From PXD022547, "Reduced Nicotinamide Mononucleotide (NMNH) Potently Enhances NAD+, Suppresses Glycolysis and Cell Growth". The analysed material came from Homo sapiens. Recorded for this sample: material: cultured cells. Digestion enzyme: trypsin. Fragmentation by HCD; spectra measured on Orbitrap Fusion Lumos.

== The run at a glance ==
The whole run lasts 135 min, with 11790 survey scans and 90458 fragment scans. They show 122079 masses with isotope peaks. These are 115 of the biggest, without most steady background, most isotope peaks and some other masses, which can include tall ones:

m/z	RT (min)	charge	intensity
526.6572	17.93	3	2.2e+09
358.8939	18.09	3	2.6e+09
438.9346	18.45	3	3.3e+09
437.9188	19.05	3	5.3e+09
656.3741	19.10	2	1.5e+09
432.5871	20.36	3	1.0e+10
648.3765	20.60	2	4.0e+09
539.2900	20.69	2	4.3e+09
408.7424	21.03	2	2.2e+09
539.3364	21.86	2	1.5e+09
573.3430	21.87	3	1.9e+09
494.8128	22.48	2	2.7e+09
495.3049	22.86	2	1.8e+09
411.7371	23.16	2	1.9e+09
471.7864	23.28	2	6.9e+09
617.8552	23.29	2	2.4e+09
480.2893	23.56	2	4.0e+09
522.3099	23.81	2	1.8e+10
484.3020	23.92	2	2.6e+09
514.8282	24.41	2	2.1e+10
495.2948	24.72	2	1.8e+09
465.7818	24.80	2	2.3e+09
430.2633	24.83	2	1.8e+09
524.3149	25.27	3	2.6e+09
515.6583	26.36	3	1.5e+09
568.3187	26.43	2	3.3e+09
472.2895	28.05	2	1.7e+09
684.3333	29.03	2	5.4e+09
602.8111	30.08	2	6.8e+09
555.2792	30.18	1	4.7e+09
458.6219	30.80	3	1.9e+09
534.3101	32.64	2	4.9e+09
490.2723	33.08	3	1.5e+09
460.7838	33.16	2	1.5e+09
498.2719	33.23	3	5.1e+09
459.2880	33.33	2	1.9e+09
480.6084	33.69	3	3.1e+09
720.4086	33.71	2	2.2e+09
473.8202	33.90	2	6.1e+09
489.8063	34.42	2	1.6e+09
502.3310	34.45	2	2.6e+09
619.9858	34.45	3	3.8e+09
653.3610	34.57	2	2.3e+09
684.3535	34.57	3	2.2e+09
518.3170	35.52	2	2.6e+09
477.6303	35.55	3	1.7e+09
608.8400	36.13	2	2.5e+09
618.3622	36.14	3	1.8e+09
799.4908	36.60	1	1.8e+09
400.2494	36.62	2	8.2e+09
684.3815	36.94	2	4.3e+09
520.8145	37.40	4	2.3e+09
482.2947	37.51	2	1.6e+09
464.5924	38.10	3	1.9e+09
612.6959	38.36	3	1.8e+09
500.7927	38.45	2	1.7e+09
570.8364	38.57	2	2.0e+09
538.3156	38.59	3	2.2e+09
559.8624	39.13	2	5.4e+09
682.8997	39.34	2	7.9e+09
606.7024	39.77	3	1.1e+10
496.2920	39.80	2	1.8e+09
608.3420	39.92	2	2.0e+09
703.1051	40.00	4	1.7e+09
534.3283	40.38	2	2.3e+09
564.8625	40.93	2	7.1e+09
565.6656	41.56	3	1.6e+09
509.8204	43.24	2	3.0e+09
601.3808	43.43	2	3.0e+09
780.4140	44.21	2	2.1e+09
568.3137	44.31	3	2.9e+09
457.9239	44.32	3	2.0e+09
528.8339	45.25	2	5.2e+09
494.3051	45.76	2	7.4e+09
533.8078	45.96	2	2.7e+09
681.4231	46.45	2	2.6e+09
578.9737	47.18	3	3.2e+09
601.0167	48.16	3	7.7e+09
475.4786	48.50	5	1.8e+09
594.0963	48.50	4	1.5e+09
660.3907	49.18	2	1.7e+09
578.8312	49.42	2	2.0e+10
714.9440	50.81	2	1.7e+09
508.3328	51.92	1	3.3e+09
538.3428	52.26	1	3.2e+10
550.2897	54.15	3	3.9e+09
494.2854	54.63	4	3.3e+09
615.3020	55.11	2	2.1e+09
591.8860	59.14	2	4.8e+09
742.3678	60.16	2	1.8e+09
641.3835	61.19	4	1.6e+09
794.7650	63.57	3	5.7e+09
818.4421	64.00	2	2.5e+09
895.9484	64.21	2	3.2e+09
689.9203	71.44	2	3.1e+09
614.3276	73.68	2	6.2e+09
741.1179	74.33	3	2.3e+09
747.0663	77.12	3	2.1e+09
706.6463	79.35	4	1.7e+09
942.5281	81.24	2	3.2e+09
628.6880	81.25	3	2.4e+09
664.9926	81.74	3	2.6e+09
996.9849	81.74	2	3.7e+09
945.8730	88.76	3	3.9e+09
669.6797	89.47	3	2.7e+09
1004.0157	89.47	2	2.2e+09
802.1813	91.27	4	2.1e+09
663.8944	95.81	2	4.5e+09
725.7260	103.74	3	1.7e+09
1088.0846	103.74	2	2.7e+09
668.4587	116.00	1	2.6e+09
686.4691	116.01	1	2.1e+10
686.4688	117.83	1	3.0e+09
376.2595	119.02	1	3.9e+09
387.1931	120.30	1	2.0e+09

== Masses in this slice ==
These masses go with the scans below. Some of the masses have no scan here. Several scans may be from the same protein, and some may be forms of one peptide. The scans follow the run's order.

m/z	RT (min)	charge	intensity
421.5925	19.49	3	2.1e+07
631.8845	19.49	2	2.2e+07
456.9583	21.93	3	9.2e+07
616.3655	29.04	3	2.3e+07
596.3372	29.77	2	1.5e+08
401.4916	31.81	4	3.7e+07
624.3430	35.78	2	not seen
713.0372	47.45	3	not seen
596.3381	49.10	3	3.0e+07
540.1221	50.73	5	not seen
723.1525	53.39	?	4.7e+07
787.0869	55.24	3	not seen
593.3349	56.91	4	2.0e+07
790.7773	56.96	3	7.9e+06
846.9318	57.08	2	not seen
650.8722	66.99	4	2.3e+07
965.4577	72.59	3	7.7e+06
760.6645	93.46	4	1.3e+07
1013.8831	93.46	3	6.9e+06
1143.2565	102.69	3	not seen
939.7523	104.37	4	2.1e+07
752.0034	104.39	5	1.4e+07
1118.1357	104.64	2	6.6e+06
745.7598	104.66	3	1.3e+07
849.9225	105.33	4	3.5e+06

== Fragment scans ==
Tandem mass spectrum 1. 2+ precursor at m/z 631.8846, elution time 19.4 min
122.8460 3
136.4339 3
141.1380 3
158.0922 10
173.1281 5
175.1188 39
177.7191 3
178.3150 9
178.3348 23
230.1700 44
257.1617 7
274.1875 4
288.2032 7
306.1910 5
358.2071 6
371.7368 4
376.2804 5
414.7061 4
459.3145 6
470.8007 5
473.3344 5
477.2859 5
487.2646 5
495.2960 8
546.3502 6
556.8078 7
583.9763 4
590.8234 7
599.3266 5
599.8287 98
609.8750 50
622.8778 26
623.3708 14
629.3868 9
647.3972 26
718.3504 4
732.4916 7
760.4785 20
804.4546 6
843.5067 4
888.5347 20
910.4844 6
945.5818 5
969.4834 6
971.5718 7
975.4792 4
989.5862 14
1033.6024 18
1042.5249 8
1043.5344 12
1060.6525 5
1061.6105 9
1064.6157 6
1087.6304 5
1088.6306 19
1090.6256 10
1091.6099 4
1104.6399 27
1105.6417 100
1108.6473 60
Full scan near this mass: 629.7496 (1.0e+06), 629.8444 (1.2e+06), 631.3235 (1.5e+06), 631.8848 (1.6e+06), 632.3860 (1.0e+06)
Fragment matches: 158.0922 y(1)-NH3, 175.1188 y(1), 230.1700 whole tag, 257.1617 y(2)-NH3, 274.1875 y(2), 358.2071 y(3)-NH3, 371.7368 b(5)-H2O++, 459.3145 b(2), 495.2960 b(7)++, 546.3502 b(3), 622.8778 precursor-H2O++, 623.3708 precursor-NH3++, 629.3868 b(4)-H2O, 647.3972 b(4), 760.4785 b(5), 804.4546 y(7), 888.5347 b(6), 971.5718 b(7)-H2O, 989.5862 b(7)
Possible identities:
* [TMT6plex]-KTSTLQTVR	70%
* K[TMT6plex]TSTLQTVR	15%
Too few site-determining ions to place the modification firmly.
From: NOP protein chaperone 1 (NOPCHAP1, Q8N5I9)

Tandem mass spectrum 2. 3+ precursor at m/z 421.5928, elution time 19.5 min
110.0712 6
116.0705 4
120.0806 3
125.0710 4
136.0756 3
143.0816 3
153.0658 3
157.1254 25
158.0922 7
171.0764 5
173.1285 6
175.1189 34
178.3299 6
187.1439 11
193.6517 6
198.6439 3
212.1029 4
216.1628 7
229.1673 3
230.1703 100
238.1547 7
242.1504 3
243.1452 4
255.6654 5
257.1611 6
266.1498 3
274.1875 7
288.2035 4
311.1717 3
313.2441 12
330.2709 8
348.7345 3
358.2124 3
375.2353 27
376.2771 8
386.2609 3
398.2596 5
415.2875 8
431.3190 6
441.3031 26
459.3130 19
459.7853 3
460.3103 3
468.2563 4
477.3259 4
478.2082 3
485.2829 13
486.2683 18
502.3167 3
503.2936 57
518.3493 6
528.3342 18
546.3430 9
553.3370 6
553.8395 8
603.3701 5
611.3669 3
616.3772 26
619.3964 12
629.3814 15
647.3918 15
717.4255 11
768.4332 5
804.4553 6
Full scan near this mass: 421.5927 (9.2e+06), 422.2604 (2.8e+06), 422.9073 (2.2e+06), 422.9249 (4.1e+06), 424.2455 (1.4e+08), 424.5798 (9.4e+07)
Fragment matches: 158.0922 y(1)-NH3, 175.1189 y(1), 230.1703 whole tag, 242.1504 int LQ, 243.1452 y(4)-H2O++, 257.1611 y(2)-NH3, 274.1875 y(2), 330.2709 a(1), 358.2124 y(3)-NH3, 375.2353 y(3), 431.3190 a(2), 441.3031 b(2)-H2O, 459.3130 b(2), 485.2829 y(4)-H2O, 486.2683 y(4)-NH3, 503.2936 y(4), 518.3493 a(3), 528.3342 b(3)-H2O, 546.3430 b(3), 616.3772 y(5), 619.3964 a(4), 629.3814 b(4)-H2O, 647.3918 b(4), 717.4255 y(6), 804.4553 y(7)
Possible identities:
* K[TMT6plex]TSTLQTVR	95%
From: NOP protein chaperone 1 (NOPCHAP1, Q8N5I9)

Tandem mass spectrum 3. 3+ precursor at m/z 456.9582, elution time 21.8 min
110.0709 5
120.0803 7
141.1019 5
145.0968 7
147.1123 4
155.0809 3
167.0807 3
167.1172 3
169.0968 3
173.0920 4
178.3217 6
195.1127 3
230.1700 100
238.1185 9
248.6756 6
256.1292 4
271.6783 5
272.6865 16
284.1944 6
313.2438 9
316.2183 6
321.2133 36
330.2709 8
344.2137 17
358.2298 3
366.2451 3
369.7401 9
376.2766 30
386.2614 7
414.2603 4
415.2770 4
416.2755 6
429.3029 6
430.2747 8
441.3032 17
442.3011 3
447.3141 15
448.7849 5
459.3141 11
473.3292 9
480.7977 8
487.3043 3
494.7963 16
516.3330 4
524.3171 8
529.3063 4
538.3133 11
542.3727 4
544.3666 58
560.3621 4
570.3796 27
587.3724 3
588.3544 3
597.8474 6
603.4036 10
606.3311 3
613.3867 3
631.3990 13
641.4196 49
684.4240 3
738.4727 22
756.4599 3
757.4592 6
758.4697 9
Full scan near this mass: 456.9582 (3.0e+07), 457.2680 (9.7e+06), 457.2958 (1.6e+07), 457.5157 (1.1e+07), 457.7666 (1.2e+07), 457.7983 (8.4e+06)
Fragment matches: 230.1700 whole tag, 376.2766 y(1), 473.3292 y(2), 570.3796 b(4), 641.4196 b(5)
Possible identities:
* [TMT6plex]-VAVAATGPPK[TMT6plex]	90%
From: Immunoglobulin superfamily containing leucine-rich repeat protein 2 (ISLR2, Q6UXK2)

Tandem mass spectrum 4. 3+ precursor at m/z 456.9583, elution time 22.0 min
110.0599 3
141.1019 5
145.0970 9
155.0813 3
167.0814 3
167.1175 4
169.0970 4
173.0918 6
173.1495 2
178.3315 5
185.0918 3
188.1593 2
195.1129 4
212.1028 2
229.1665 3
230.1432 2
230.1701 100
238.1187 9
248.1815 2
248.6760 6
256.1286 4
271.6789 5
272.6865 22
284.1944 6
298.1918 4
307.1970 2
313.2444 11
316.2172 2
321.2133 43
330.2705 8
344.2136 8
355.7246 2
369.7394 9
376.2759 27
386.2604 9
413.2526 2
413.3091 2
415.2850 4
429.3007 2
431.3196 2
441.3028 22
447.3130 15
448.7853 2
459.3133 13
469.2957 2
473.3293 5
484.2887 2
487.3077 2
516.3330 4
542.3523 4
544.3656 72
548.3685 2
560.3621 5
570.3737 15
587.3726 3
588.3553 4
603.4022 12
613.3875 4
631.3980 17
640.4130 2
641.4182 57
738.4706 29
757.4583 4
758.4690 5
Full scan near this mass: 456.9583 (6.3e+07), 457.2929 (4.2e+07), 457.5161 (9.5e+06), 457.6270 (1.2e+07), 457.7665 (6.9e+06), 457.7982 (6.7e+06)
The same precursor as scan 3 and at about the same time. The peaks in common include scan 3's b(4), b(5), y(1) and y(2).
Fragment matches: 230.1701 whole tag, 355.7246 y(5)-H2O++, 376.2759 y(1), 473.3293 y(2), 570.3737 b(4), 641.4182 b(5)
Possible identities:
* [TMT6plex]-VAVAATGPPK[TMT6plex]	90%
From: Immunoglobulin superfamily containing leucine-rich repeat protein 2 (ISLR2, Q6UXK2)

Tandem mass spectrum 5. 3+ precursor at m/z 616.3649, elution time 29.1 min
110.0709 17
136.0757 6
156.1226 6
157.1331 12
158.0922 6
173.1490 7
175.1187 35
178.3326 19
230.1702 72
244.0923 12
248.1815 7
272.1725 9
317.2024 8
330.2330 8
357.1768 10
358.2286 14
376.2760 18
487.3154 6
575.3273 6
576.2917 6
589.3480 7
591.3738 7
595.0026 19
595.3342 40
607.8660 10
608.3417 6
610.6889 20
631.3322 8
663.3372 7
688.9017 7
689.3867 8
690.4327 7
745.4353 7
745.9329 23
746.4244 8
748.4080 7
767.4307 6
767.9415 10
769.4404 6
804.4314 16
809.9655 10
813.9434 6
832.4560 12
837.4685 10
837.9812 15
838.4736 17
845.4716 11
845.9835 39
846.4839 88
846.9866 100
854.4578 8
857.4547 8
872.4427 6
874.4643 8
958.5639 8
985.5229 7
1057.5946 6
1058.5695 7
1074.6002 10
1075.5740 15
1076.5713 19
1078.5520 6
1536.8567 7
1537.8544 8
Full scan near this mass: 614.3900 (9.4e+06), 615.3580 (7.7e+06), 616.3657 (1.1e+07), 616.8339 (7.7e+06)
Fragment matches: 230.1702 whole tag, 330.2330 a(1), 358.2286 b(1), 376.2760 y(1), 610.6889 precursor-NH3+++, 688.9017 y(7)++, 745.4353 y(8)++, 857.4547 b(5), 985.5229 b(6)
Possible identities:
* [TMT6plex]-QLQEEQEK[TMT6plex]K[TMT6plex]	60%
From: Inner centromere protein (INCENP, Q9NQS7), if the peptide is right

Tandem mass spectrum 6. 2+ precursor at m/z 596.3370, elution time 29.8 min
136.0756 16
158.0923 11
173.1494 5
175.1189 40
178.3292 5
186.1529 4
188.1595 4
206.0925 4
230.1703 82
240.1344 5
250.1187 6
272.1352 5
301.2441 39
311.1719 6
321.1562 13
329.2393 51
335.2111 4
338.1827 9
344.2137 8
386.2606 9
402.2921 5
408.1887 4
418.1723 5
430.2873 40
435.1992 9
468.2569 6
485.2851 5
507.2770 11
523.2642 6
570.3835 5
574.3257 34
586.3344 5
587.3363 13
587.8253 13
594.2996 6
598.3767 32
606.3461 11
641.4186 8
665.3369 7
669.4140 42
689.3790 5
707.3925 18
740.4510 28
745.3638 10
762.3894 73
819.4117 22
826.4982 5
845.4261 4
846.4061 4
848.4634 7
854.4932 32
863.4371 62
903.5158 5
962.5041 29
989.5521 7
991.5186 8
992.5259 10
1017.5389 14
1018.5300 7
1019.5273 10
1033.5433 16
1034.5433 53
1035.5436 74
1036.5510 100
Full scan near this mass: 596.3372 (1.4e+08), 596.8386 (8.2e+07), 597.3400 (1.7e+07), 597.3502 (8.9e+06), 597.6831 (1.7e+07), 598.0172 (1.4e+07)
Fragment matches: 136.0756 imm(Y), 158.0923 y(1)-NH3, 175.1189 y(1), 230.1703 whole tag, 240.1344 int PAA, 301.2441 a(1), 311.1719 int PAAA, 321.1562 y(2)-NH3, 329.2393 b(1), 338.1827 y(2), 402.2921 a(2), 430.2873 b(2), 435.1992 y(3)-NH3, 523.2642 y(4), 570.3835 a(4), 587.3363 precursor-H2O++, 587.8253 precursor-NH3++, 594.2996 y(5), 598.3767 b(4), 641.4186 a(5), 665.3369 y(6), 669.4140 b(5), 740.4510 b(6), 745.3638 y(7)-NH3, 762.3894 y(7), 826.4982 a(7), 845.4261 y(8)-H2O, 846.4061 y(8)-NH3, 854.4932 b(7), 863.4371 y(8)
Possible identities:
* [TMT6plex]-VTPAAANYR	99%
From: TRAF-type zinc finger domain-containing protein 1 (TRAFD1, O14545)

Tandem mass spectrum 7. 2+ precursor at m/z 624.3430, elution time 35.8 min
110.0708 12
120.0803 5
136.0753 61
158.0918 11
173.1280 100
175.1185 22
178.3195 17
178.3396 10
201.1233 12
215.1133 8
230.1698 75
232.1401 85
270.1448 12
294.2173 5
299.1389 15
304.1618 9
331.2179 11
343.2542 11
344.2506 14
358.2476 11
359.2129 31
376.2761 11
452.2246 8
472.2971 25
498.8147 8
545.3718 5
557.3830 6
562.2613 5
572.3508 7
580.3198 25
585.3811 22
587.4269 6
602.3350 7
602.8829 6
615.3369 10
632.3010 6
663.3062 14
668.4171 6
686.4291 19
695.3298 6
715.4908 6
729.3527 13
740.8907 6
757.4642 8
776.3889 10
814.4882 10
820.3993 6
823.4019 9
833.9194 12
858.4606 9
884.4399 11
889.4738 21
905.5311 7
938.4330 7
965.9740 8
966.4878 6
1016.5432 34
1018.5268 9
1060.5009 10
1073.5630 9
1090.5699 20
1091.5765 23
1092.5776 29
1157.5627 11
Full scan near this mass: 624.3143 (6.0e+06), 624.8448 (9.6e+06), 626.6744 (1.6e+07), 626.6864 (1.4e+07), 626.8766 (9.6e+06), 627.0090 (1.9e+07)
Fragment matches: 158.0918 y(1)-NH3, 175.1185 y(1), 215.1133 y(2)-NH3, 230.1698 whole tag, 232.1401 y(2), 331.2179 a(1), 359.2129 b(1), 472.2971 b(2), 557.3830 a(3), 562.2613 y(6), 585.3811 b(3), 615.3369 precursor-H2O++, 663.3062 y(7), 668.4171 b(4)-H2O, 686.4291 b(4), 757.4642 b(5), 776.3889 y(8), 814.4882 b(6), 889.4738 y(9), 1016.5432 b(8), 1073.5630 b(9)
Possible identities:
* [TMT6plex]-ELLTAGSDGR	99%
From: NOP protein chaperone 1 (NOPCHAP1, Q8N5I9)
Likely also present: [TMT6plex]-K[TMT6plex]QPPSFPGAAEER [z=3] - 304.1618 y(2), 632.3010 y(6), 715.4908 b(2), 729.3527 y(7), 1060.5009 y(10), 1157.5627 y(11)

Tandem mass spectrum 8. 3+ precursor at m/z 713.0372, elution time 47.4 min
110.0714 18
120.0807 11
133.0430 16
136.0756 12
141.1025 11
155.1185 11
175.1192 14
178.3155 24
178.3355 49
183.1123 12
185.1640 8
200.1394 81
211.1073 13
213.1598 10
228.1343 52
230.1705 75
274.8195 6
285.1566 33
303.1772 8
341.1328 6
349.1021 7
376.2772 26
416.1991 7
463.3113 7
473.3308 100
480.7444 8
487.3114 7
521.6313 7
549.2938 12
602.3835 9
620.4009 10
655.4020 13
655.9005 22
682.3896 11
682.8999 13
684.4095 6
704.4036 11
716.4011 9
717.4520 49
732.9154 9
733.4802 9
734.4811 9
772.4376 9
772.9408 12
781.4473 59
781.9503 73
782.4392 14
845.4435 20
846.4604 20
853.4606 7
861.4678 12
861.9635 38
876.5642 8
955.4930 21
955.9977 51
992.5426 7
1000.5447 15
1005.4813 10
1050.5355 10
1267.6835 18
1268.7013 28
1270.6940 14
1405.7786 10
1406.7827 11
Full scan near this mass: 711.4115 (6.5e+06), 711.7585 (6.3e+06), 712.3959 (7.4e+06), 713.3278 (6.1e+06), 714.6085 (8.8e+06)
Fragment matches: 120.0807 imm(F), 133.0430 imm(C(cam)), 200.1394 a(2), 211.1073 b(2)-NH3, 228.1343 b(2), 230.1705 whole tag, 285.1566 b(3), 349.1021 int GMC[Carbamidomethyl], 376.2772 y(1), 416.1991 b(4), 473.3308 y(2), 487.3114 int K[TMT6plex]E, 602.3835 y(6)++, 620.4009 y(3), 682.3896 y(7)++, 716.4011 int PTC[Carbamidomethyl]K[TMT6plex], 717.4520 y(4), 732.9154 y(8)++, 772.4376 y(9)-H2O++, 772.9408 y(9)-NH3++, 781.4473 y(9)++, 781.9503 y(9)++ 13C, 845.4435 int PTC[Carbamidomethyl]K[TMT6plex]E, 861.4678 y(10)++, 955.4930 y(12)++
Possible identities:
* NIGMC[Carbamidomethyl]PTC[Carbamidomethyl]K[TMT6plex]EPFPK[TMT6plex]	99%
From: TRAF-type zinc finger domain-containing protein 1 (TRAFD1, O14545)

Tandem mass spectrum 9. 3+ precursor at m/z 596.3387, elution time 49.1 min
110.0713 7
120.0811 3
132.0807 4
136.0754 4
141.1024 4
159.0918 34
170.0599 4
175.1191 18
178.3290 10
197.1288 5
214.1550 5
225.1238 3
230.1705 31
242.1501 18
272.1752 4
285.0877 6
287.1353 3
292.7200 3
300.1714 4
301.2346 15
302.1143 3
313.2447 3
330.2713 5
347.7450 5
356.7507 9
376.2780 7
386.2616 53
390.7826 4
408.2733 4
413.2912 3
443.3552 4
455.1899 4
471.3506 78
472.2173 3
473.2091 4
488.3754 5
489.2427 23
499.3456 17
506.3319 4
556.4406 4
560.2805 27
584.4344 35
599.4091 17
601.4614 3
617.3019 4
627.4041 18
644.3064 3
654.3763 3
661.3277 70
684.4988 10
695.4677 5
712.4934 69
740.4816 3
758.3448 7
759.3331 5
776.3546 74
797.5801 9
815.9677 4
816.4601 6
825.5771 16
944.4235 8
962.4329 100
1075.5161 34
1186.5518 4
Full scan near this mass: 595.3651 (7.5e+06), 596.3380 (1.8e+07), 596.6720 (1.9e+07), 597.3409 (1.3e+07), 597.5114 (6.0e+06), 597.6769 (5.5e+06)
Fragment matches: 159.0918 imm(W), 175.1191 y(1), 214.1550 int LQ-CO, 230.1705 whole tag, 242.1501 int LQ, 272.1752 int IW-CO, 287.1353 y(2)-NH3, 292.7200 b(3)++, 300.1714 int IW, 302.1143 int WD, 347.7450 b(4)-H2O++, 356.7507 b(4)++, 413.2912 b(5)++, 443.3552 a(2), 471.3506 b(2), 472.2173 y(4)-NH3, 473.2091 y(8)-NH3++, 489.2427 y(4), 506.3319 b(6)++, 556.4406 a(3), 560.2805 y(5), 584.4344 b(3), 599.4091 int K[TMT6plex]LQ, 644.3064 y(6)-NH3, 661.3277 y(6), 684.4988 a(4), 695.4677 b(4)-NH3, 712.4934 b(4), 758.3448 y(7)-H2O, 759.3331 y(7)-NH3, 776.3546 y(7), 797.5801 a(5), 825.5771 b(5), 944.4235 y(8)-H2O, 962.4329 y(8), 1075.5161 y(9), 1186.5518 y(10)-NH3
Possible identities:
* IK[TMT6plex]LQIWDTAGQER	90%
From: Ras-related protein Rab-1B (RAB1B, Q9H0U4) (or a close relative)

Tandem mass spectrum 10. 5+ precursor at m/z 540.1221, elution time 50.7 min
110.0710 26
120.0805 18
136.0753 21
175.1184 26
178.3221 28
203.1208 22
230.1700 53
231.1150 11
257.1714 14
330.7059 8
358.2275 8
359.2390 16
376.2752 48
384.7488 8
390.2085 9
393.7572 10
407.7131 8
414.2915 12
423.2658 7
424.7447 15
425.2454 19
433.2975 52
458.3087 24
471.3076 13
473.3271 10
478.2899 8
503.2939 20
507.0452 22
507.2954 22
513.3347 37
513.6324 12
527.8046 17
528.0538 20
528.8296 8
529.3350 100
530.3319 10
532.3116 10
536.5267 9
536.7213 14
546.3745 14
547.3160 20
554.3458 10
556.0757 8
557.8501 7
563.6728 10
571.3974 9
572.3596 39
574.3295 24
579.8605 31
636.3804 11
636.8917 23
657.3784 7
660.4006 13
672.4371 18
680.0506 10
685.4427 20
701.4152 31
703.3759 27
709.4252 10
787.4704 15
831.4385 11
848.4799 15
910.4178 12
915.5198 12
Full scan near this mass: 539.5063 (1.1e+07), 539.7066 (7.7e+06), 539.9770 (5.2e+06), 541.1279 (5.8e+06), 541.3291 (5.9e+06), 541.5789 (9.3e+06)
Fragment matches: 110.0710 imm(H), 175.1184 y(1), 230.1700 whole tag, 359.2390 y(3), 458.3087 y(4), 513.6324 y(11)+++, 529.3350 b(5)++, 536.5267 precursor-H2O^5, 536.7213 precursor-NH3^5, 547.3160 y(12)+++, 571.3974 y(5), 579.8605 b(6)++, 636.8917 y(9)++, 672.4371 y(6), 701.4152 y(10)++, 703.3759 int EK[TMT6plex]DT, 787.4704 y(7), 915.5198 y(8)
Possible identities:
* [TMT6plex]-LLEK[TMT6plex]DTHEK[TMT6plex]QDTLVALR	99%
From: RUN and FYVE domain-containing protein 1 (RUFY1, Q96T51)

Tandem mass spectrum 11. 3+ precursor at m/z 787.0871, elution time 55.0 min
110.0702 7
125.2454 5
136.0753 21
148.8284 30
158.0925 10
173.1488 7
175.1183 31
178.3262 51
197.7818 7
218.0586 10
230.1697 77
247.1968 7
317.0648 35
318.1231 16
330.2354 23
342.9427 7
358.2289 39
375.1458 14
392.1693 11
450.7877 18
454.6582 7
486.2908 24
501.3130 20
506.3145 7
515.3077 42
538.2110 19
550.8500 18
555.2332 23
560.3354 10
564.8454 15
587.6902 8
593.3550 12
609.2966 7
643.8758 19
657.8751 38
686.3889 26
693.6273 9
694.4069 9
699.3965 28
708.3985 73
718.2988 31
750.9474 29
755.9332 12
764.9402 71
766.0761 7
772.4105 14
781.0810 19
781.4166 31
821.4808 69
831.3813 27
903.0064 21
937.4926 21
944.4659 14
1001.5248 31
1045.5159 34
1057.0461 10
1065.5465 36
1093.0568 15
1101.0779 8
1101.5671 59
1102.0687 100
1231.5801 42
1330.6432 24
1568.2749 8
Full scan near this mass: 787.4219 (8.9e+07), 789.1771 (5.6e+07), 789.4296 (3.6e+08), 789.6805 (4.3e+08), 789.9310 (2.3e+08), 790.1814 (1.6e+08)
Fragment matches: 136.0753 imm(Y), 158.0925 y(1)-NH3, 175.1183 y(1), 218.0586 int GC[Carbamidomethyl], 230.1697 whole tag, 318.1231 y(2)-NH3, 330.2354 a(1), 358.2289 b(1), 375.1458 y(3)-NH3, 392.1693 y(3), 450.7877 b(4)++, 486.2908 b(2), 515.3077 b(5)++, 538.2110 y(4)-NH3, 555.2332 y(4), 564.8454 b(6)++, 593.3550 b(7)++, 657.8751 b(8)++, 699.3965 b(9)-H2O++, 708.3985 b(9)++, 718.2988 y(5), 755.9332 b(10)-H2O++, 764.9402 b(10)++, 781.0810 precursor-H2O+++, 781.4166 precursor-NH3+++, 821.4808 b(11)++, 831.3813 y(6), 903.0064 b(12)++, 937.4926 y(14)++, 944.4659 y(7), 1001.5248 y(15)++, 1045.5159 y(8), 1093.0568 b(15)++, 1231.5801 y(10), 1330.6432 y(11)
Possible identities:
* [TMT6plex]-QQGK[TMT6plex]EVGETLLYYGC[Carbamidomethyl]R	99%
From: NADPH--cytochrome P450 reductase (POR, P16435)

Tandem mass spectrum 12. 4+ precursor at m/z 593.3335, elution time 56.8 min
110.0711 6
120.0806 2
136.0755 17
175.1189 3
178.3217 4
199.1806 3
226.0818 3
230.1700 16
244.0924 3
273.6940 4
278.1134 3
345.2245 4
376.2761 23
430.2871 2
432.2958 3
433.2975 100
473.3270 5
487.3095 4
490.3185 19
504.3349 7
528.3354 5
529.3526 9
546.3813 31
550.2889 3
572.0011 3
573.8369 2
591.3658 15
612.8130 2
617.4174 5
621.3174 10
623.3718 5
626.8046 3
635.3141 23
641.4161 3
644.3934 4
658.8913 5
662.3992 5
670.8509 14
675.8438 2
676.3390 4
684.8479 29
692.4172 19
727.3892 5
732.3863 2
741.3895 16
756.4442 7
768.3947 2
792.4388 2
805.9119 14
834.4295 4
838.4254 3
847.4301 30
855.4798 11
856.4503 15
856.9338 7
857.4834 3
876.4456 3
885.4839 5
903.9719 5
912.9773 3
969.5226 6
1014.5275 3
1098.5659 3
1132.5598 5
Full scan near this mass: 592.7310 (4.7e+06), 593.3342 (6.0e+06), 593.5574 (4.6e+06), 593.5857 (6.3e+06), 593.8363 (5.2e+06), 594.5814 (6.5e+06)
Fragment matches: 110.0711 imm(H), 230.1700 whole tag, 273.6940 y(3)++, 376.2761 y(1), 433.2975 y(2), 529.3526 y(3)-NH3, 546.3813 y(3), 626.8046 b(9)-NH3++, 635.3141 b(9)++, 675.8438 b(10)-H2O++, 676.3390 b(10)-NH3++, 684.8479 b(10)++, 732.3863 b(11)-H2O++, 741.3895 b(11)++, 805.9119 b(12)++, 847.4301 b(13)-H2O++, 876.4456 b(6), 903.9719 b(14)-H2O++, 912.9773 b(14)++, 969.5226 b(15)++, 1132.5598 b(8)
Possible identities:
* GTNDMK[TMT6plex]QQHVIETLIGK[TMT6plex]	99%
From: T-complex protein 1 subunit epsilon (CCT5, P48643)

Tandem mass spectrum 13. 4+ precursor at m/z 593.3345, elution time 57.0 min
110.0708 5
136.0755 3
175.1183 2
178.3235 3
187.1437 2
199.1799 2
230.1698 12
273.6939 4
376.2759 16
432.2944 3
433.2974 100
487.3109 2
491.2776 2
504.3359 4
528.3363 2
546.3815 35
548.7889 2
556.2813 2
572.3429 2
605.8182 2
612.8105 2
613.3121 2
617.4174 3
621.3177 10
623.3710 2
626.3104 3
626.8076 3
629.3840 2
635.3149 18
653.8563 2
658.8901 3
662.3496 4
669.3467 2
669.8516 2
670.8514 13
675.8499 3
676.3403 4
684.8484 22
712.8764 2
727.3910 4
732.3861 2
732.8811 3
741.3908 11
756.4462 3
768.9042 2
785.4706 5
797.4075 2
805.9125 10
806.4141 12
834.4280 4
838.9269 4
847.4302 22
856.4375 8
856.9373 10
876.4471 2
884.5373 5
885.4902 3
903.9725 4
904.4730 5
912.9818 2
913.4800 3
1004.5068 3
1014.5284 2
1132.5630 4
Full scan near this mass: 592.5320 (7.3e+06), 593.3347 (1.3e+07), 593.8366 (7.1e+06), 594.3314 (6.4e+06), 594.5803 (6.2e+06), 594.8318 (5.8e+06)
The same precursor as scan 12 and at about the same time. The peaks in common include that scan's b(10)++, b(11)++, b(12)++, b(14)++, y(1), y(2), y(3) and y(3)++.
Fragment matches: 110.0708 imm(H), 230.1698 whole tag, 273.6939 y(3)++, 376.2759 y(1), 433.2974 y(2), 546.3815 y(3), 626.3104 b(9)-H2O++, 626.8076 b(9)-NH3++, 635.3149 b(9)++, 675.8499 b(10)-H2O++, 676.3403 b(10)-NH3++, 684.8484 b(10)++, 732.3861 b(11)-H2O++, 732.8811 b(11)-NH3++, 741.3908 b(11)++, 805.9125 b(12)++, 806.4141 b(12)++ 13C, 847.4302 b(13)-H2O++, 856.4375 b(13)++, 856.9373 b(13)++ 13C, 876.4471 b(6), 903.9725 b(14)-H2O++, 904.4730 b(14)-NH3++, 912.9818 b(14)++, 913.4800 b(14)++ 13C, 1004.5068 b(7), 1132.5630 b(8)
Possible identities:
* GTNDMK[TMT6plex]QQHVIETLIGK[TMT6plex]	99%
From: T-complex protein 1 subunit epsilon (CCT5, P48643)

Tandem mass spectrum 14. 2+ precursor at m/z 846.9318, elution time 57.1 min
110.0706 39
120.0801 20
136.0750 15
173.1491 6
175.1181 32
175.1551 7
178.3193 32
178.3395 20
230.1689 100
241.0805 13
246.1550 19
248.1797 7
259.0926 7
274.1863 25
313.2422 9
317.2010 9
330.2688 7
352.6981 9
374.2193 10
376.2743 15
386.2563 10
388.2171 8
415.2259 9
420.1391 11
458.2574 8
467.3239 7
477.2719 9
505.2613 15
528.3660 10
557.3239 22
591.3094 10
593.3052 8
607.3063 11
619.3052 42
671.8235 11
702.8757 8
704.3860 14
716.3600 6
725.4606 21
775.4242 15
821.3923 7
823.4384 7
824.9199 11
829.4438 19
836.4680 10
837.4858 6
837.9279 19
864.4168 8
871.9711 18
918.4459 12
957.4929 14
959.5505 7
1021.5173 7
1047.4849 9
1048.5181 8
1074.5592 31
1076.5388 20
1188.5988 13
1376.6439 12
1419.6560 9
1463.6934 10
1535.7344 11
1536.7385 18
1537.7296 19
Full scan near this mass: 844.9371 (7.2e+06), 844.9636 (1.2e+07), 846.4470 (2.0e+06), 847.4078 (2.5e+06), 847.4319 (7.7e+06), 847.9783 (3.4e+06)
Fragment matches: 175.1181 y(1), 230.1689 whole tag, 274.1863 y(2), 317.2010 b(1), 374.2193 b(2), 477.2719 a(3), 505.2613 b(3), 591.3094 a(4), 619.3052 b(4), 716.3600 b(5), 829.4438 b(6), 837.9279 precursor-H2O++, 864.4168 y(7), 957.4929 b(7), 1074.5592 y(9), 1188.5988 y(10), 1376.6439 y(12), 1419.6560 b(11)
Possible identities:
* [TMT6plex]-SGMNPIQTMTEVR	99%
From: T-complex protein 1 subunit epsilon (CCT5, P48643)

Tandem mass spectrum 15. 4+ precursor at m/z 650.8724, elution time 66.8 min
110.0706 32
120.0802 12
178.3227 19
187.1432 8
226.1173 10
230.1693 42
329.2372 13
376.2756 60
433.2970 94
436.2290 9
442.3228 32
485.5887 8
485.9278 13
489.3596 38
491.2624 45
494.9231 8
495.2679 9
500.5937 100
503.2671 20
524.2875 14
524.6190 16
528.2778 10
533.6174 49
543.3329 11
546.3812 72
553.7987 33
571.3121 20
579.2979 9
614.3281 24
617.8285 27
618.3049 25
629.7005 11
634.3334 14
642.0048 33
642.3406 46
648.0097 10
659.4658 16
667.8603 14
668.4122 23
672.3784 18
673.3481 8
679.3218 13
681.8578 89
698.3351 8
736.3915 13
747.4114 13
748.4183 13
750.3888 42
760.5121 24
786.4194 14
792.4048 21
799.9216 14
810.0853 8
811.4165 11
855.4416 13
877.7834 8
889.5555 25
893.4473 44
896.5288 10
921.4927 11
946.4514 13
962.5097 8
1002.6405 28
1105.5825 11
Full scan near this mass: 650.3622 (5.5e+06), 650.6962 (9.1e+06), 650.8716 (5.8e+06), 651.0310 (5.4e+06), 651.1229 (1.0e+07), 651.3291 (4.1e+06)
Relative to scan 13, the neutral mass is about 230.15 Da heavier. The peaks in common include that scan's y(1), y(2) and y(3). Moved by the same mass, divided by the ion's charge: scan 13's b(9)++ to 750.3888, b(10)++ to 799.9216.
Fragment matches: 110.0706 imm(H), 230.1693 whole tag, 376.2756 y(1), 433.2970 y(2), 500.5937 b(9)+++, 503.2671 b(3), 533.6174 b(10)+++, 546.3812 y(3), 553.7987 b(6)++, 571.3121 b(11)+++, 614.3281 b(12)+++, 617.8285 b(7)++, 648.0097 b(13)+++, 659.4658 y(4), 673.3481 b(8)-NH3++, 681.8578 b(8)++, 750.3888 b(9)++, 760.5121 y(5), 799.9216 b(10)++, 889.5555 y(6), 962.5097 b(13)-H2O++, 1002.6405 y(7)
Possible identities:
* [TMT6plex]-GTN[Deamidated]DMK[TMT6plex]QQHVIETLIGK[TMT6plex]	95%
From: T-complex protein 1 subunit epsilon (CCT5, P48643)

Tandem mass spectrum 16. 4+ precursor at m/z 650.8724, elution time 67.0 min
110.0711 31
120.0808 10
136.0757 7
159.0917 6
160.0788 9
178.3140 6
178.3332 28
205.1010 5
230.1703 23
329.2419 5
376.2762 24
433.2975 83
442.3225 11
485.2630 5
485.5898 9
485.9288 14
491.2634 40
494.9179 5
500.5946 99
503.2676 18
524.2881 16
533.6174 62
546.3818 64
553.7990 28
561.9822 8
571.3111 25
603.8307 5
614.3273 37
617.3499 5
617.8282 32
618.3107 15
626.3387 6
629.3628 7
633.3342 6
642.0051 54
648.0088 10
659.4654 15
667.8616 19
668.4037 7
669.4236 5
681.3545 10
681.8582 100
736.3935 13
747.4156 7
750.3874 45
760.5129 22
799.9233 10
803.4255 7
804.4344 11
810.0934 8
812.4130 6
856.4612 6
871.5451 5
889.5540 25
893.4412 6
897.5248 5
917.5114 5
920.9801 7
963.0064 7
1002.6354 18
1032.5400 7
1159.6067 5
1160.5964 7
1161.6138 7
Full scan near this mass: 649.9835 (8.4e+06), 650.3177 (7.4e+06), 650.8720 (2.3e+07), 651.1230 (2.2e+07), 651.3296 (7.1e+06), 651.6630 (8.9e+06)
Same precursor as scan 15 and at about the same time. Shared peaks include that scan's b(13)+++, y(1), y(2), y(3), y(4), y(5), y(6) and y(7).
Fragment matches: 110.0711 imm(H), 230.1703 whole tag, 376.2762 y(1), 433.2975 y(2), 500.5946 b(9)+++, 503.2676 b(3), 533.6174 b(10)+++, 546.3818 y(3), 553.7990 b(6)++, 571.3111 b(11)+++, 614.3273 b(12)+++, 617.8282 b(7)++, 648.0088 b(13)+++, 659.4654 y(4), 681.8582 b(8)++, 750.3874 b(9)++, 760.5129 y(5), 799.9233 b(10)++, 856.4612 b(11)++, 871.5451 y(6)-H2O, 889.5540 y(6), 920.9801 b(12)++, 1002.6354 y(7)
Possible identities:
* [TMT6plex]-GTN[Deamidated]DMK[TMT6plex]QQHVIETLIGK[TMT6plex]	95%
From: T-complex protein 1 subunit epsilon (CCT5, P48643)

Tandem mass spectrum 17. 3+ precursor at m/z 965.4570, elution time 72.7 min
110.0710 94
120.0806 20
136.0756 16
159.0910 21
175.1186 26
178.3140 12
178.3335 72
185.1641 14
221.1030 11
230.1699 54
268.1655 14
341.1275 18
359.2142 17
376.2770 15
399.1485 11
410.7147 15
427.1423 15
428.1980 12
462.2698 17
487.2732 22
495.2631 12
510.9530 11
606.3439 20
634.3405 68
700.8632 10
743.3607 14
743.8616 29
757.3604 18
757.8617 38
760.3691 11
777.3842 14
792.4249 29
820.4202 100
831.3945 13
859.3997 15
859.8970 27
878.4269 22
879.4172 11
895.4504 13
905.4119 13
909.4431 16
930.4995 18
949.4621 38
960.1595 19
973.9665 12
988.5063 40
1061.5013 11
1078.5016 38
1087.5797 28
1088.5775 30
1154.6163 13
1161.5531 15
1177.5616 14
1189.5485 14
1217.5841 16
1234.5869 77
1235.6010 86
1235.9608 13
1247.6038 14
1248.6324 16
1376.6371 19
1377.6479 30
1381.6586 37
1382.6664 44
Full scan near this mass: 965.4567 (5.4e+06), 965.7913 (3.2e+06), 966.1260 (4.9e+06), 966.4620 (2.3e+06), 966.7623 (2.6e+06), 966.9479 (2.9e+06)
Fragment matches: 110.0710 imm(H), 120.0806 imm(F), 159.0910 imm(W), 175.1186 y(1), 230.1699 whole tag, 268.1655 int PAV, 359.2142 b(1), 427.1423 int C[Carbamidomethyl]EH, 428.1980 int PAVC[Carbamidomethyl], 462.2698 y(4), 487.2732 b(2), 606.3439 a(3), 634.3405 b(3), 757.3604 b(10)++, 777.3842 y(7), 792.4249 a(4), 820.4202 b(4), 859.3997 b(12)++, 859.8970 b(12)++ 13C, 878.4269 y(8), 949.4621 y(9), 988.5063 b(6), 1078.5016 y(10), 1087.5797 b(7), 1088.5775 b(7) 13C, 1177.5616 y(11), 1217.5841 y(12)-NH3, 1234.5869 y(12), 1235.6010 y(12) 13C, 1247.6038 b(8), 1376.6371 b(9), 1377.6479 b(9) 13C, 1381.6586 y(13), 1382.6664 y(13) 13C
Possible identities:
* [TMT6plex]-EQFWPAVC[Carbamidomethyl]EHFGVEATGEESSIR	99%
From: NADPH--cytochrome P450 reductase (POR, P16435)

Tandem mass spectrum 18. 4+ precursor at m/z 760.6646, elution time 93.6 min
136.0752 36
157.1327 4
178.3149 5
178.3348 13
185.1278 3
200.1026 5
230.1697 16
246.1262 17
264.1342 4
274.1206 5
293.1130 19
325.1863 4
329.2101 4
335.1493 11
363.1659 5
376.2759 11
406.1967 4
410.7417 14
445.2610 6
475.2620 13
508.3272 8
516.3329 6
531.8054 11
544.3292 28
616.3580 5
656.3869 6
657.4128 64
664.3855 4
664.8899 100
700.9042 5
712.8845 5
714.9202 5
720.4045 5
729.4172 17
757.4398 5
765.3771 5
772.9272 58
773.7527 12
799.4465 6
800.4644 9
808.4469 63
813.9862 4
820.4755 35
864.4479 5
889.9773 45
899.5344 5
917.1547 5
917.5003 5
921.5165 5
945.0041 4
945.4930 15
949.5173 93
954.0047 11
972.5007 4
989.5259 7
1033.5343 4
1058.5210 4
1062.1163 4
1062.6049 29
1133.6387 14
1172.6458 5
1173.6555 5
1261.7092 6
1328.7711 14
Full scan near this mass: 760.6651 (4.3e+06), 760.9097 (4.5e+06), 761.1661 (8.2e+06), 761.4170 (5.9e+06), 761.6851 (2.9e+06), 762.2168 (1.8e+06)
Fragment matches: 136.0752 imm(Y), 157.1327 int LA-CO, 185.1278 int LA, 200.1026 int AQ, 230.1697 whole tag, 293.1130 int YE, 363.1659 int AQY, 376.2759 y(1), 406.1967 int LYE, 445.2610 b(2), 508.3272 y(6)++, 516.3329 a(3), 544.3292 b(3), 616.3580 y(8)++, 657.4128 b(4), 664.8899 y(9)++, 720.4045 y(10)-H2O++, 729.4172 y(10)++, 772.9272 y(11)++, 799.4465 y(12)-H2O++, 808.4469 y(12)++, 820.4755 b(5), 889.9773 y(13)++, 945.0041 y(14)-H2O++, 945.4930 y(14)-NH3++, 949.5173 b(6), 954.0047 y(14)++, 989.5259 y(15)++, 1062.6049 b(7), 1133.6387 b(8), 1261.7092 b(9), 1328.7711 y(9)
Possible identities:
* [TMT6plex]-TNVLYELAQYASEPSEQELLRK[TMT6plex]	99%
From: NADPH--cytochrome P450 reductase (POR, P16435)

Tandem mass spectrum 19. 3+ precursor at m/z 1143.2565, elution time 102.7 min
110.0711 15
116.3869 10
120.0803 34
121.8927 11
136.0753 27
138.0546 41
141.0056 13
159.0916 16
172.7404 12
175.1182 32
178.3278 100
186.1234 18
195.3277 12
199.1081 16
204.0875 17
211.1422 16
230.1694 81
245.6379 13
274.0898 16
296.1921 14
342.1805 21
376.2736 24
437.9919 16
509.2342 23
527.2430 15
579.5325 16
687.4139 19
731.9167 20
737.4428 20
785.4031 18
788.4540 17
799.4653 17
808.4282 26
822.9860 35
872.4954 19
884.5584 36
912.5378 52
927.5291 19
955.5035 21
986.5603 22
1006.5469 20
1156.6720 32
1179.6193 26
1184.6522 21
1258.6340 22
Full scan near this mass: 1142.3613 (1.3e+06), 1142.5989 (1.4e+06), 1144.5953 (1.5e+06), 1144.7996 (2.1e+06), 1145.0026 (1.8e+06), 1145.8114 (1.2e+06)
Fragment matches: 136.0753 imm(Y), 159.0916 imm(W), 175.1182 y(1), 230.1694 whole tag, 687.4139 y(6), 785.4031 b(12)++, 799.4653 b(5), 912.5378 b(6), 986.5603 y(8), 1156.6720 y(10), 1258.6340 y(22)++
Possible identities:
* [TMT6plex]-RNEVAIPPNAYDESWGQDGIWIASQLLR	90%
From: TRAF-type zinc finger domain-containing protein 1 (TRAFD1, O14545)

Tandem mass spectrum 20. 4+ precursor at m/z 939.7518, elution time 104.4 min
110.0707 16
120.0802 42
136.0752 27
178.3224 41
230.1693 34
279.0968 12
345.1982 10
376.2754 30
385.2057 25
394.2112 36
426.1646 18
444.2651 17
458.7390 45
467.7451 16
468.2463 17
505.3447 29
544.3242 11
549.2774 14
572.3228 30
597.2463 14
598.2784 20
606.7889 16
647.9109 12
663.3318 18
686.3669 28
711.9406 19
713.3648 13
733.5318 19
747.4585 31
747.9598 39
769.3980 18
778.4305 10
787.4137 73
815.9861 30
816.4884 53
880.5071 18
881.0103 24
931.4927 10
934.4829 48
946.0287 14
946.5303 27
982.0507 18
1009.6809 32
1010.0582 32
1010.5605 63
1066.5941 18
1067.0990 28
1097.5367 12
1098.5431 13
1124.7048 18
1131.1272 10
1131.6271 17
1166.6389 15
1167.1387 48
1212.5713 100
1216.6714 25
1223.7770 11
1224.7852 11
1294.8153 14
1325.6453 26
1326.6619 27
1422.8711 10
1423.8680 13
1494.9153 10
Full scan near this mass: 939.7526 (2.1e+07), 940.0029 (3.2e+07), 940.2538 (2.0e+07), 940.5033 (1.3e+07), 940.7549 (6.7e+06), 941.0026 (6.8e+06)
Fragment matches: 110.0707 imm(H), 120.0802 imm(F), 136.0752 imm(Y), 230.1693 whole tag, 279.0968 int YD, 345.1982 b(1), 376.2754 y(1), 426.1646 int FYD, 444.2651 b(2), 505.3447 y(4)++, 544.3242 y(10)+++, 572.3228 b(3), 647.9109 y(7)++, 686.3669 b(4), 711.9406 y(8)++, 733.5318 y(2), 747.4585 y(9)++, 747.9598 y(9)++ 13C, 769.3980 b(5)-H2O, 787.4137 b(5), 815.9861 y(10)++, 816.4884 y(10)++ 13C, 880.5071 y(11)++, 881.0103 y(11)++ 13C, 934.4829 b(6), 946.0287 y(12)++, 946.5303 y(12)++ 13C, 1009.6809 y(4), 1010.0582 y(14)++, 1010.5605 y(14)++ 13C, 1066.5941 y(15)++, 1067.0990 y(15)++ 13C, 1097.5367 b(7), 1098.5431 b(7) 13C, 1124.7048 y(5), 1131.1272 y(16)++, 1131.6271 y(16)++ 13C, 1166.6389 y(17)++, 1212.5713 b(8), 1223.7770 y(6), 1224.7852 y(6) 13C, 1294.8153 y(7), 1325.6453 b(9), 1422.8711 y(8), 1423.8680 y(8) 13C
Possible identities:
* [TMT6plex]-DVQNTFYDIVAELGAMEHAQAVDYIK[TMT6plex]K[TMT6plex]	99%
From: NADPH--cytochrome P450 reductase (POR, P16435)

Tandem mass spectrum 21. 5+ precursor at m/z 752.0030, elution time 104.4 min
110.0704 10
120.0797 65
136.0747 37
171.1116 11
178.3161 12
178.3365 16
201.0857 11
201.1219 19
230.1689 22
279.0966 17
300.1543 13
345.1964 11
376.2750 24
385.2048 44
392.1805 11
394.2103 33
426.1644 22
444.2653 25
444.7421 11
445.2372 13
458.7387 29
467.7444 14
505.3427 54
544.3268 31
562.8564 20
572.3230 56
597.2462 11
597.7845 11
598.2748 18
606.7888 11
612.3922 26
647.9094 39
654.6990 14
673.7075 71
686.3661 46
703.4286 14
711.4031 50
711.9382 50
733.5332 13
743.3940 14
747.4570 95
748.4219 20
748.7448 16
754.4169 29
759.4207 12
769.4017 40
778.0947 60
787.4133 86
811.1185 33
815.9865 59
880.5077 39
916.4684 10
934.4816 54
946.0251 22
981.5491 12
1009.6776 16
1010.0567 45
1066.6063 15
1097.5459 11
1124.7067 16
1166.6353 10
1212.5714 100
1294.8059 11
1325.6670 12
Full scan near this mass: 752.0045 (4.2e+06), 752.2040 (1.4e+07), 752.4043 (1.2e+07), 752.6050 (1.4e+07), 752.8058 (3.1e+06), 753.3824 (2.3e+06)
Same neutral mass as scan 20, in a different charge state and at about the same time. Recurring here: that scan's y(9)++, y(10)++, y(10)+++, y(11)++, y(12)++, y(14)++, y(15)++ and y(17)++.
Fragment matches: 110.0704 imm(H), 120.0797 imm(F), 136.0747 imm(Y), 171.1116 int VA, 201.0857 int AE, 230.1689 whole tag, 279.0966 int YD, 300.1543 int VAE, 345.1964 b(1), 376.2750 y(1), 392.1805 int YDI, 426.1644 int FYD, 444.2653 b(2), 505.3427 y(4)++, 544.3268 y(10)+++, 562.8564 y(5)++, 572.3230 b(3), 612.3922 y(6)++, 647.9094 y(7)++, 654.6990 y(13)+++, 673.7075 y(14)+++, 686.3661 b(4), 703.4286 y(8)-NH3++, 711.4031 y(15)+++, 711.9382 y(8)++, 733.5332 y(2), 747.4570 y(9)++, 754.4169 y(16)+++, 759.4207 a(5), 769.4017 b(5)-H2O, 778.0947 y(17)+++, 787.4133 b(5), 811.1185 y(18)+++, 815.9865 y(10)++, 880.5077 y(11)++, 916.4684 b(6)-H2O, 934.4816 b(6), 946.0251 y(12)++, 981.5491 y(13)++, 1009.6776 y(4), 1010.0567 y(14)++, 1066.6063 y(15)++, 1097.5459 b(7), 1124.7067 y(5), 1166.6353 y(17)++, 1212.5714 b(8), 1294.8059 y(7), 1325.6670 b(9)
Possible identities:
* [TMT6plex]-DVQNTFYDIVAELGAMEHAQAVDYIK[TMT6plex]K[TMT6plex]	99%
From: NADPH--cytochrome P450 reductase (POR, P16435)

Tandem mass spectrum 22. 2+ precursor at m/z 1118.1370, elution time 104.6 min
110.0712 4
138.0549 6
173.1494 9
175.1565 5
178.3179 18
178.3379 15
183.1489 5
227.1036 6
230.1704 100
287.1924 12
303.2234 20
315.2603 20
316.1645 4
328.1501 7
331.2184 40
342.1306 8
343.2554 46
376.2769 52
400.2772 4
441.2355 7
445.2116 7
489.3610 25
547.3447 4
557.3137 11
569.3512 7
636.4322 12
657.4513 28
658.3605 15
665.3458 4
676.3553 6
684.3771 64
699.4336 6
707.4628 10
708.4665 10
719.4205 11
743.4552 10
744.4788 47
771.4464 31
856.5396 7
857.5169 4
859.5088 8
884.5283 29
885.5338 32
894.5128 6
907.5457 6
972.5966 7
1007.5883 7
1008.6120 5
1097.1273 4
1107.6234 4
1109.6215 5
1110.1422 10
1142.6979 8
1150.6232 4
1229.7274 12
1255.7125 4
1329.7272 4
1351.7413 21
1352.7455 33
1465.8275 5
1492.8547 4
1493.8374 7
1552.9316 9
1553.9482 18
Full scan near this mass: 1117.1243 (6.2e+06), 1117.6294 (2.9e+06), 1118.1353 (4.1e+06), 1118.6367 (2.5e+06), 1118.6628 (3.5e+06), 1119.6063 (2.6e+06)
Fragment matches: 230.1704 whole tag, 303.2234 a(1), 316.1645 int PFA, 328.1501 int PET, 331.2184 b(1), 376.2769 y(1), 400.2772 a(2), 441.2355 int PETL, 445.2116 int PFAE, 489.3610 y(2), 557.3137 b(3), 636.4322 y(3), 658.3605 b(4), 707.4628 y(4), 743.4552 a(5), 771.4464 b(5), 856.5396 a(6), 884.5283 b(6), 885.5338 b(6) 13C, 907.5457 y(6), 1107.6234 y(8), 1109.6215 precursor-NH3++, 1351.7413 y(10), 1352.7455 y(10) 13C
Possible identities:
* [TMT6plex]-TPETLLPFAEAEAFLK[TMT6plex]	99%
From: MAP7 domain-containing protein 1 (MAP7D1, Q3KQU3)

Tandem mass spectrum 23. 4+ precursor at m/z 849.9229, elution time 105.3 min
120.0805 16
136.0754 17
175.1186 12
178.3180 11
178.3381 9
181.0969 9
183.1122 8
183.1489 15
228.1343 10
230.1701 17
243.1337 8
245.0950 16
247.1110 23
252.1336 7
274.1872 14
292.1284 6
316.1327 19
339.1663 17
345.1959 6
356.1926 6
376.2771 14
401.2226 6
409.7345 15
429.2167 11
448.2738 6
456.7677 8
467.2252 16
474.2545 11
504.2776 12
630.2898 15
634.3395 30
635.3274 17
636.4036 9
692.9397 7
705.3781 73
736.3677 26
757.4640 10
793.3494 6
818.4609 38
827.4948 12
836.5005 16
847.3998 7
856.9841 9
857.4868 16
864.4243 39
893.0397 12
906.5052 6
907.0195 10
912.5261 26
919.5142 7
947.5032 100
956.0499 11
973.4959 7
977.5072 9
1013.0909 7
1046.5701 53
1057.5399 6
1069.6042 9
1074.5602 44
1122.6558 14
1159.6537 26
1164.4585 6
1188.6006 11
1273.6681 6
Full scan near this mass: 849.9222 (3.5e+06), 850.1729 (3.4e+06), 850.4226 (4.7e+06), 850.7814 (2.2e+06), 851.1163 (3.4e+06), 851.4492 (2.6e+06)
Against scan 14, this peptide measures about 1703.81 Da heavier. The peaks in common include that scan's y(1), y(2), y(7), y(9) and y(10).
Fragment matches: 120.0805 imm(F), 175.1186 y(1), 230.1701 whole tag, 243.1337 int LE, 245.0950 int PM[Oxidation], 274.1872 y(2), 316.1327 int PM[Oxidation]A, 429.2167 int IPM[Oxidation]A, 448.2738 b(2), 504.2776 y(4), 634.3395 b(4), 705.3781 b(5), 736.3677 y(6), 818.4609 b(6), 847.3998 y(7)-NH3, 864.4243 y(7), 919.5142 a(7), 947.5032 b(7), 977.5072 y(8), 1046.5701 b(8), 1057.5399 y(9)-NH3, 1074.5602 y(9), 1159.6537 b(9), 1188.6006 y(10)
Possible identities:
* [TMT6plex]-AFADALEVIPM[Oxidation]ALSENSGM[Oxidation]NPIQTMTEVR	99%
From: T-complex protein 1 subunit epsilon (CCT5, P48643)

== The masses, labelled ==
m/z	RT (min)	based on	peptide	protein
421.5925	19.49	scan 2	K[TMT6plex]TSTLQTVR	NOPCHAP1
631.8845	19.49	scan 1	[TMT6plex]-KTSTLQTVR (site uncertain)	NOPCHAP1
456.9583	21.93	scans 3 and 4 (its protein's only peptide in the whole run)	[TMT6plex]-VAVAATGPPK[TMT6plex]	ISLR2 (rests on one peptide)
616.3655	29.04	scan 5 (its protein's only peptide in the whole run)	[TMT6plex]-QLQEEQEK[TMT6plex]K[TMT6plex] (uncertain)	INCENP, if the peptide is right (rests on one peptide)
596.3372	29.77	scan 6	[TMT6plex]-VTPAAANYR	TRAFD1
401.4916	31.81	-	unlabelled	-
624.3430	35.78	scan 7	[TMT6plex]-ELLTAGSDGR	NOPCHAP1
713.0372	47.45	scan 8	NIGMC[Carbamidomethyl]PTC[Carbamidomethyl]K[TMT6plex]EPFPK[TMT6plex]	TRAFD1
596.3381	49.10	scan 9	IK[TMT6plex]LQIWDTAGQER	RAB1B (or a close relative)
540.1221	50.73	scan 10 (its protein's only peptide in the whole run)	[TMT6plex]-LLEK[TMT6plex]DTHEK[TMT6plex]QDTLVALR	RUFY1 (rests on one peptide)
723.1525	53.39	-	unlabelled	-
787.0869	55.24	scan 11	[TMT6plex]-QQGK[TMT6plex]EVGETLLYYGC[Carbamidomethyl]R	POR
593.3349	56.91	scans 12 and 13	GTNDMK[TMT6plex]QQHVIETLIGK[TMT6plex]	CCT5
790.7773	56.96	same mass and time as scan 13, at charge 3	GTNDMK[TMT6plex]QQHVIETLIGK[TMT6plex]	CCT5
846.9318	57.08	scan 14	[TMT6plex]-SGMNPIQTMTEVR	CCT5
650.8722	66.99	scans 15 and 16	[TMT6plex]-GTN[Deamidated]DMK[TMT6plex]QQHVIETLIGK[TMT6plex]	CCT5
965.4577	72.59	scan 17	[TMT6plex]-EQFWPAVC[Carbamidomethyl]EHFGVEATGEESSIR	POR
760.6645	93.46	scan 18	[TMT6plex]-TNVLYELAQYASEPSEQELLRK[TMT6plex]	POR
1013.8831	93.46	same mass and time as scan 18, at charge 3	[TMT6plex]-TNVLYELAQYASEPSEQELLRK[TMT6plex]	POR
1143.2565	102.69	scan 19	[TMT6plex]-RNEVAIPPNAYDESWGQDGIWIASQLLR	TRAFD1
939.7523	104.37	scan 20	[TMT6plex]-DVQNTFYDIVAELGAMEHAQAVDYIK[TMT6plex]K[TMT6plex]	POR
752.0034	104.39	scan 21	[TMT6plex]-DVQNTFYDIVAELGAMEHAQAVDYIK[TMT6plex]K[TMT6plex]	POR
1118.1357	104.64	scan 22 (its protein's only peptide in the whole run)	[TMT6plex]-TPETLLPFAEAEAFLK[TMT6plex]	MAP7D1 (rests on one peptide)
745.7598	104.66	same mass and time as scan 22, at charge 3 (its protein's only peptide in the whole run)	[TMT6plex]-TPETLLPFAEAEAFLK[TMT6plex]	MAP7D1 (rests on one peptide)
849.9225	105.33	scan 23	[TMT6plex]-AFADALEVIPM[Oxidation]ALSENSGM[Oxidation]NPIQTMTEVR	CCT5

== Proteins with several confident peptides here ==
- Scans 1, 2 and 7: 2 peptides of NOP protein chaperone 1 (NOPCHAP1, Q8N5I9). These scans cover residues 28-37 and 54-62 of its 185 residues.
- Scans 6, 8 and 19: 3 peptides of TRAF-type zinc finger domain-containing protein 1 (TRAFD1, O14545). These scans cover residues 35-48, 143-170 and 551-559 of its 582 residues.
- Scans 11, 17, 18, 20 and 21: 4 peptides of NADPH--cytochrome P450 reductase (POR, P16435). These scans cover residues 221-243, 383-404, 552-567 and 638-664 of its 677 residues.
- Scans 12, 13, 14, 15, 16 and 23: 3 peptides of T-complex protein 1 subunit epsilon (CCT5, P48643). These scans cover residues 450-478 and 497-513 of its 541 residues.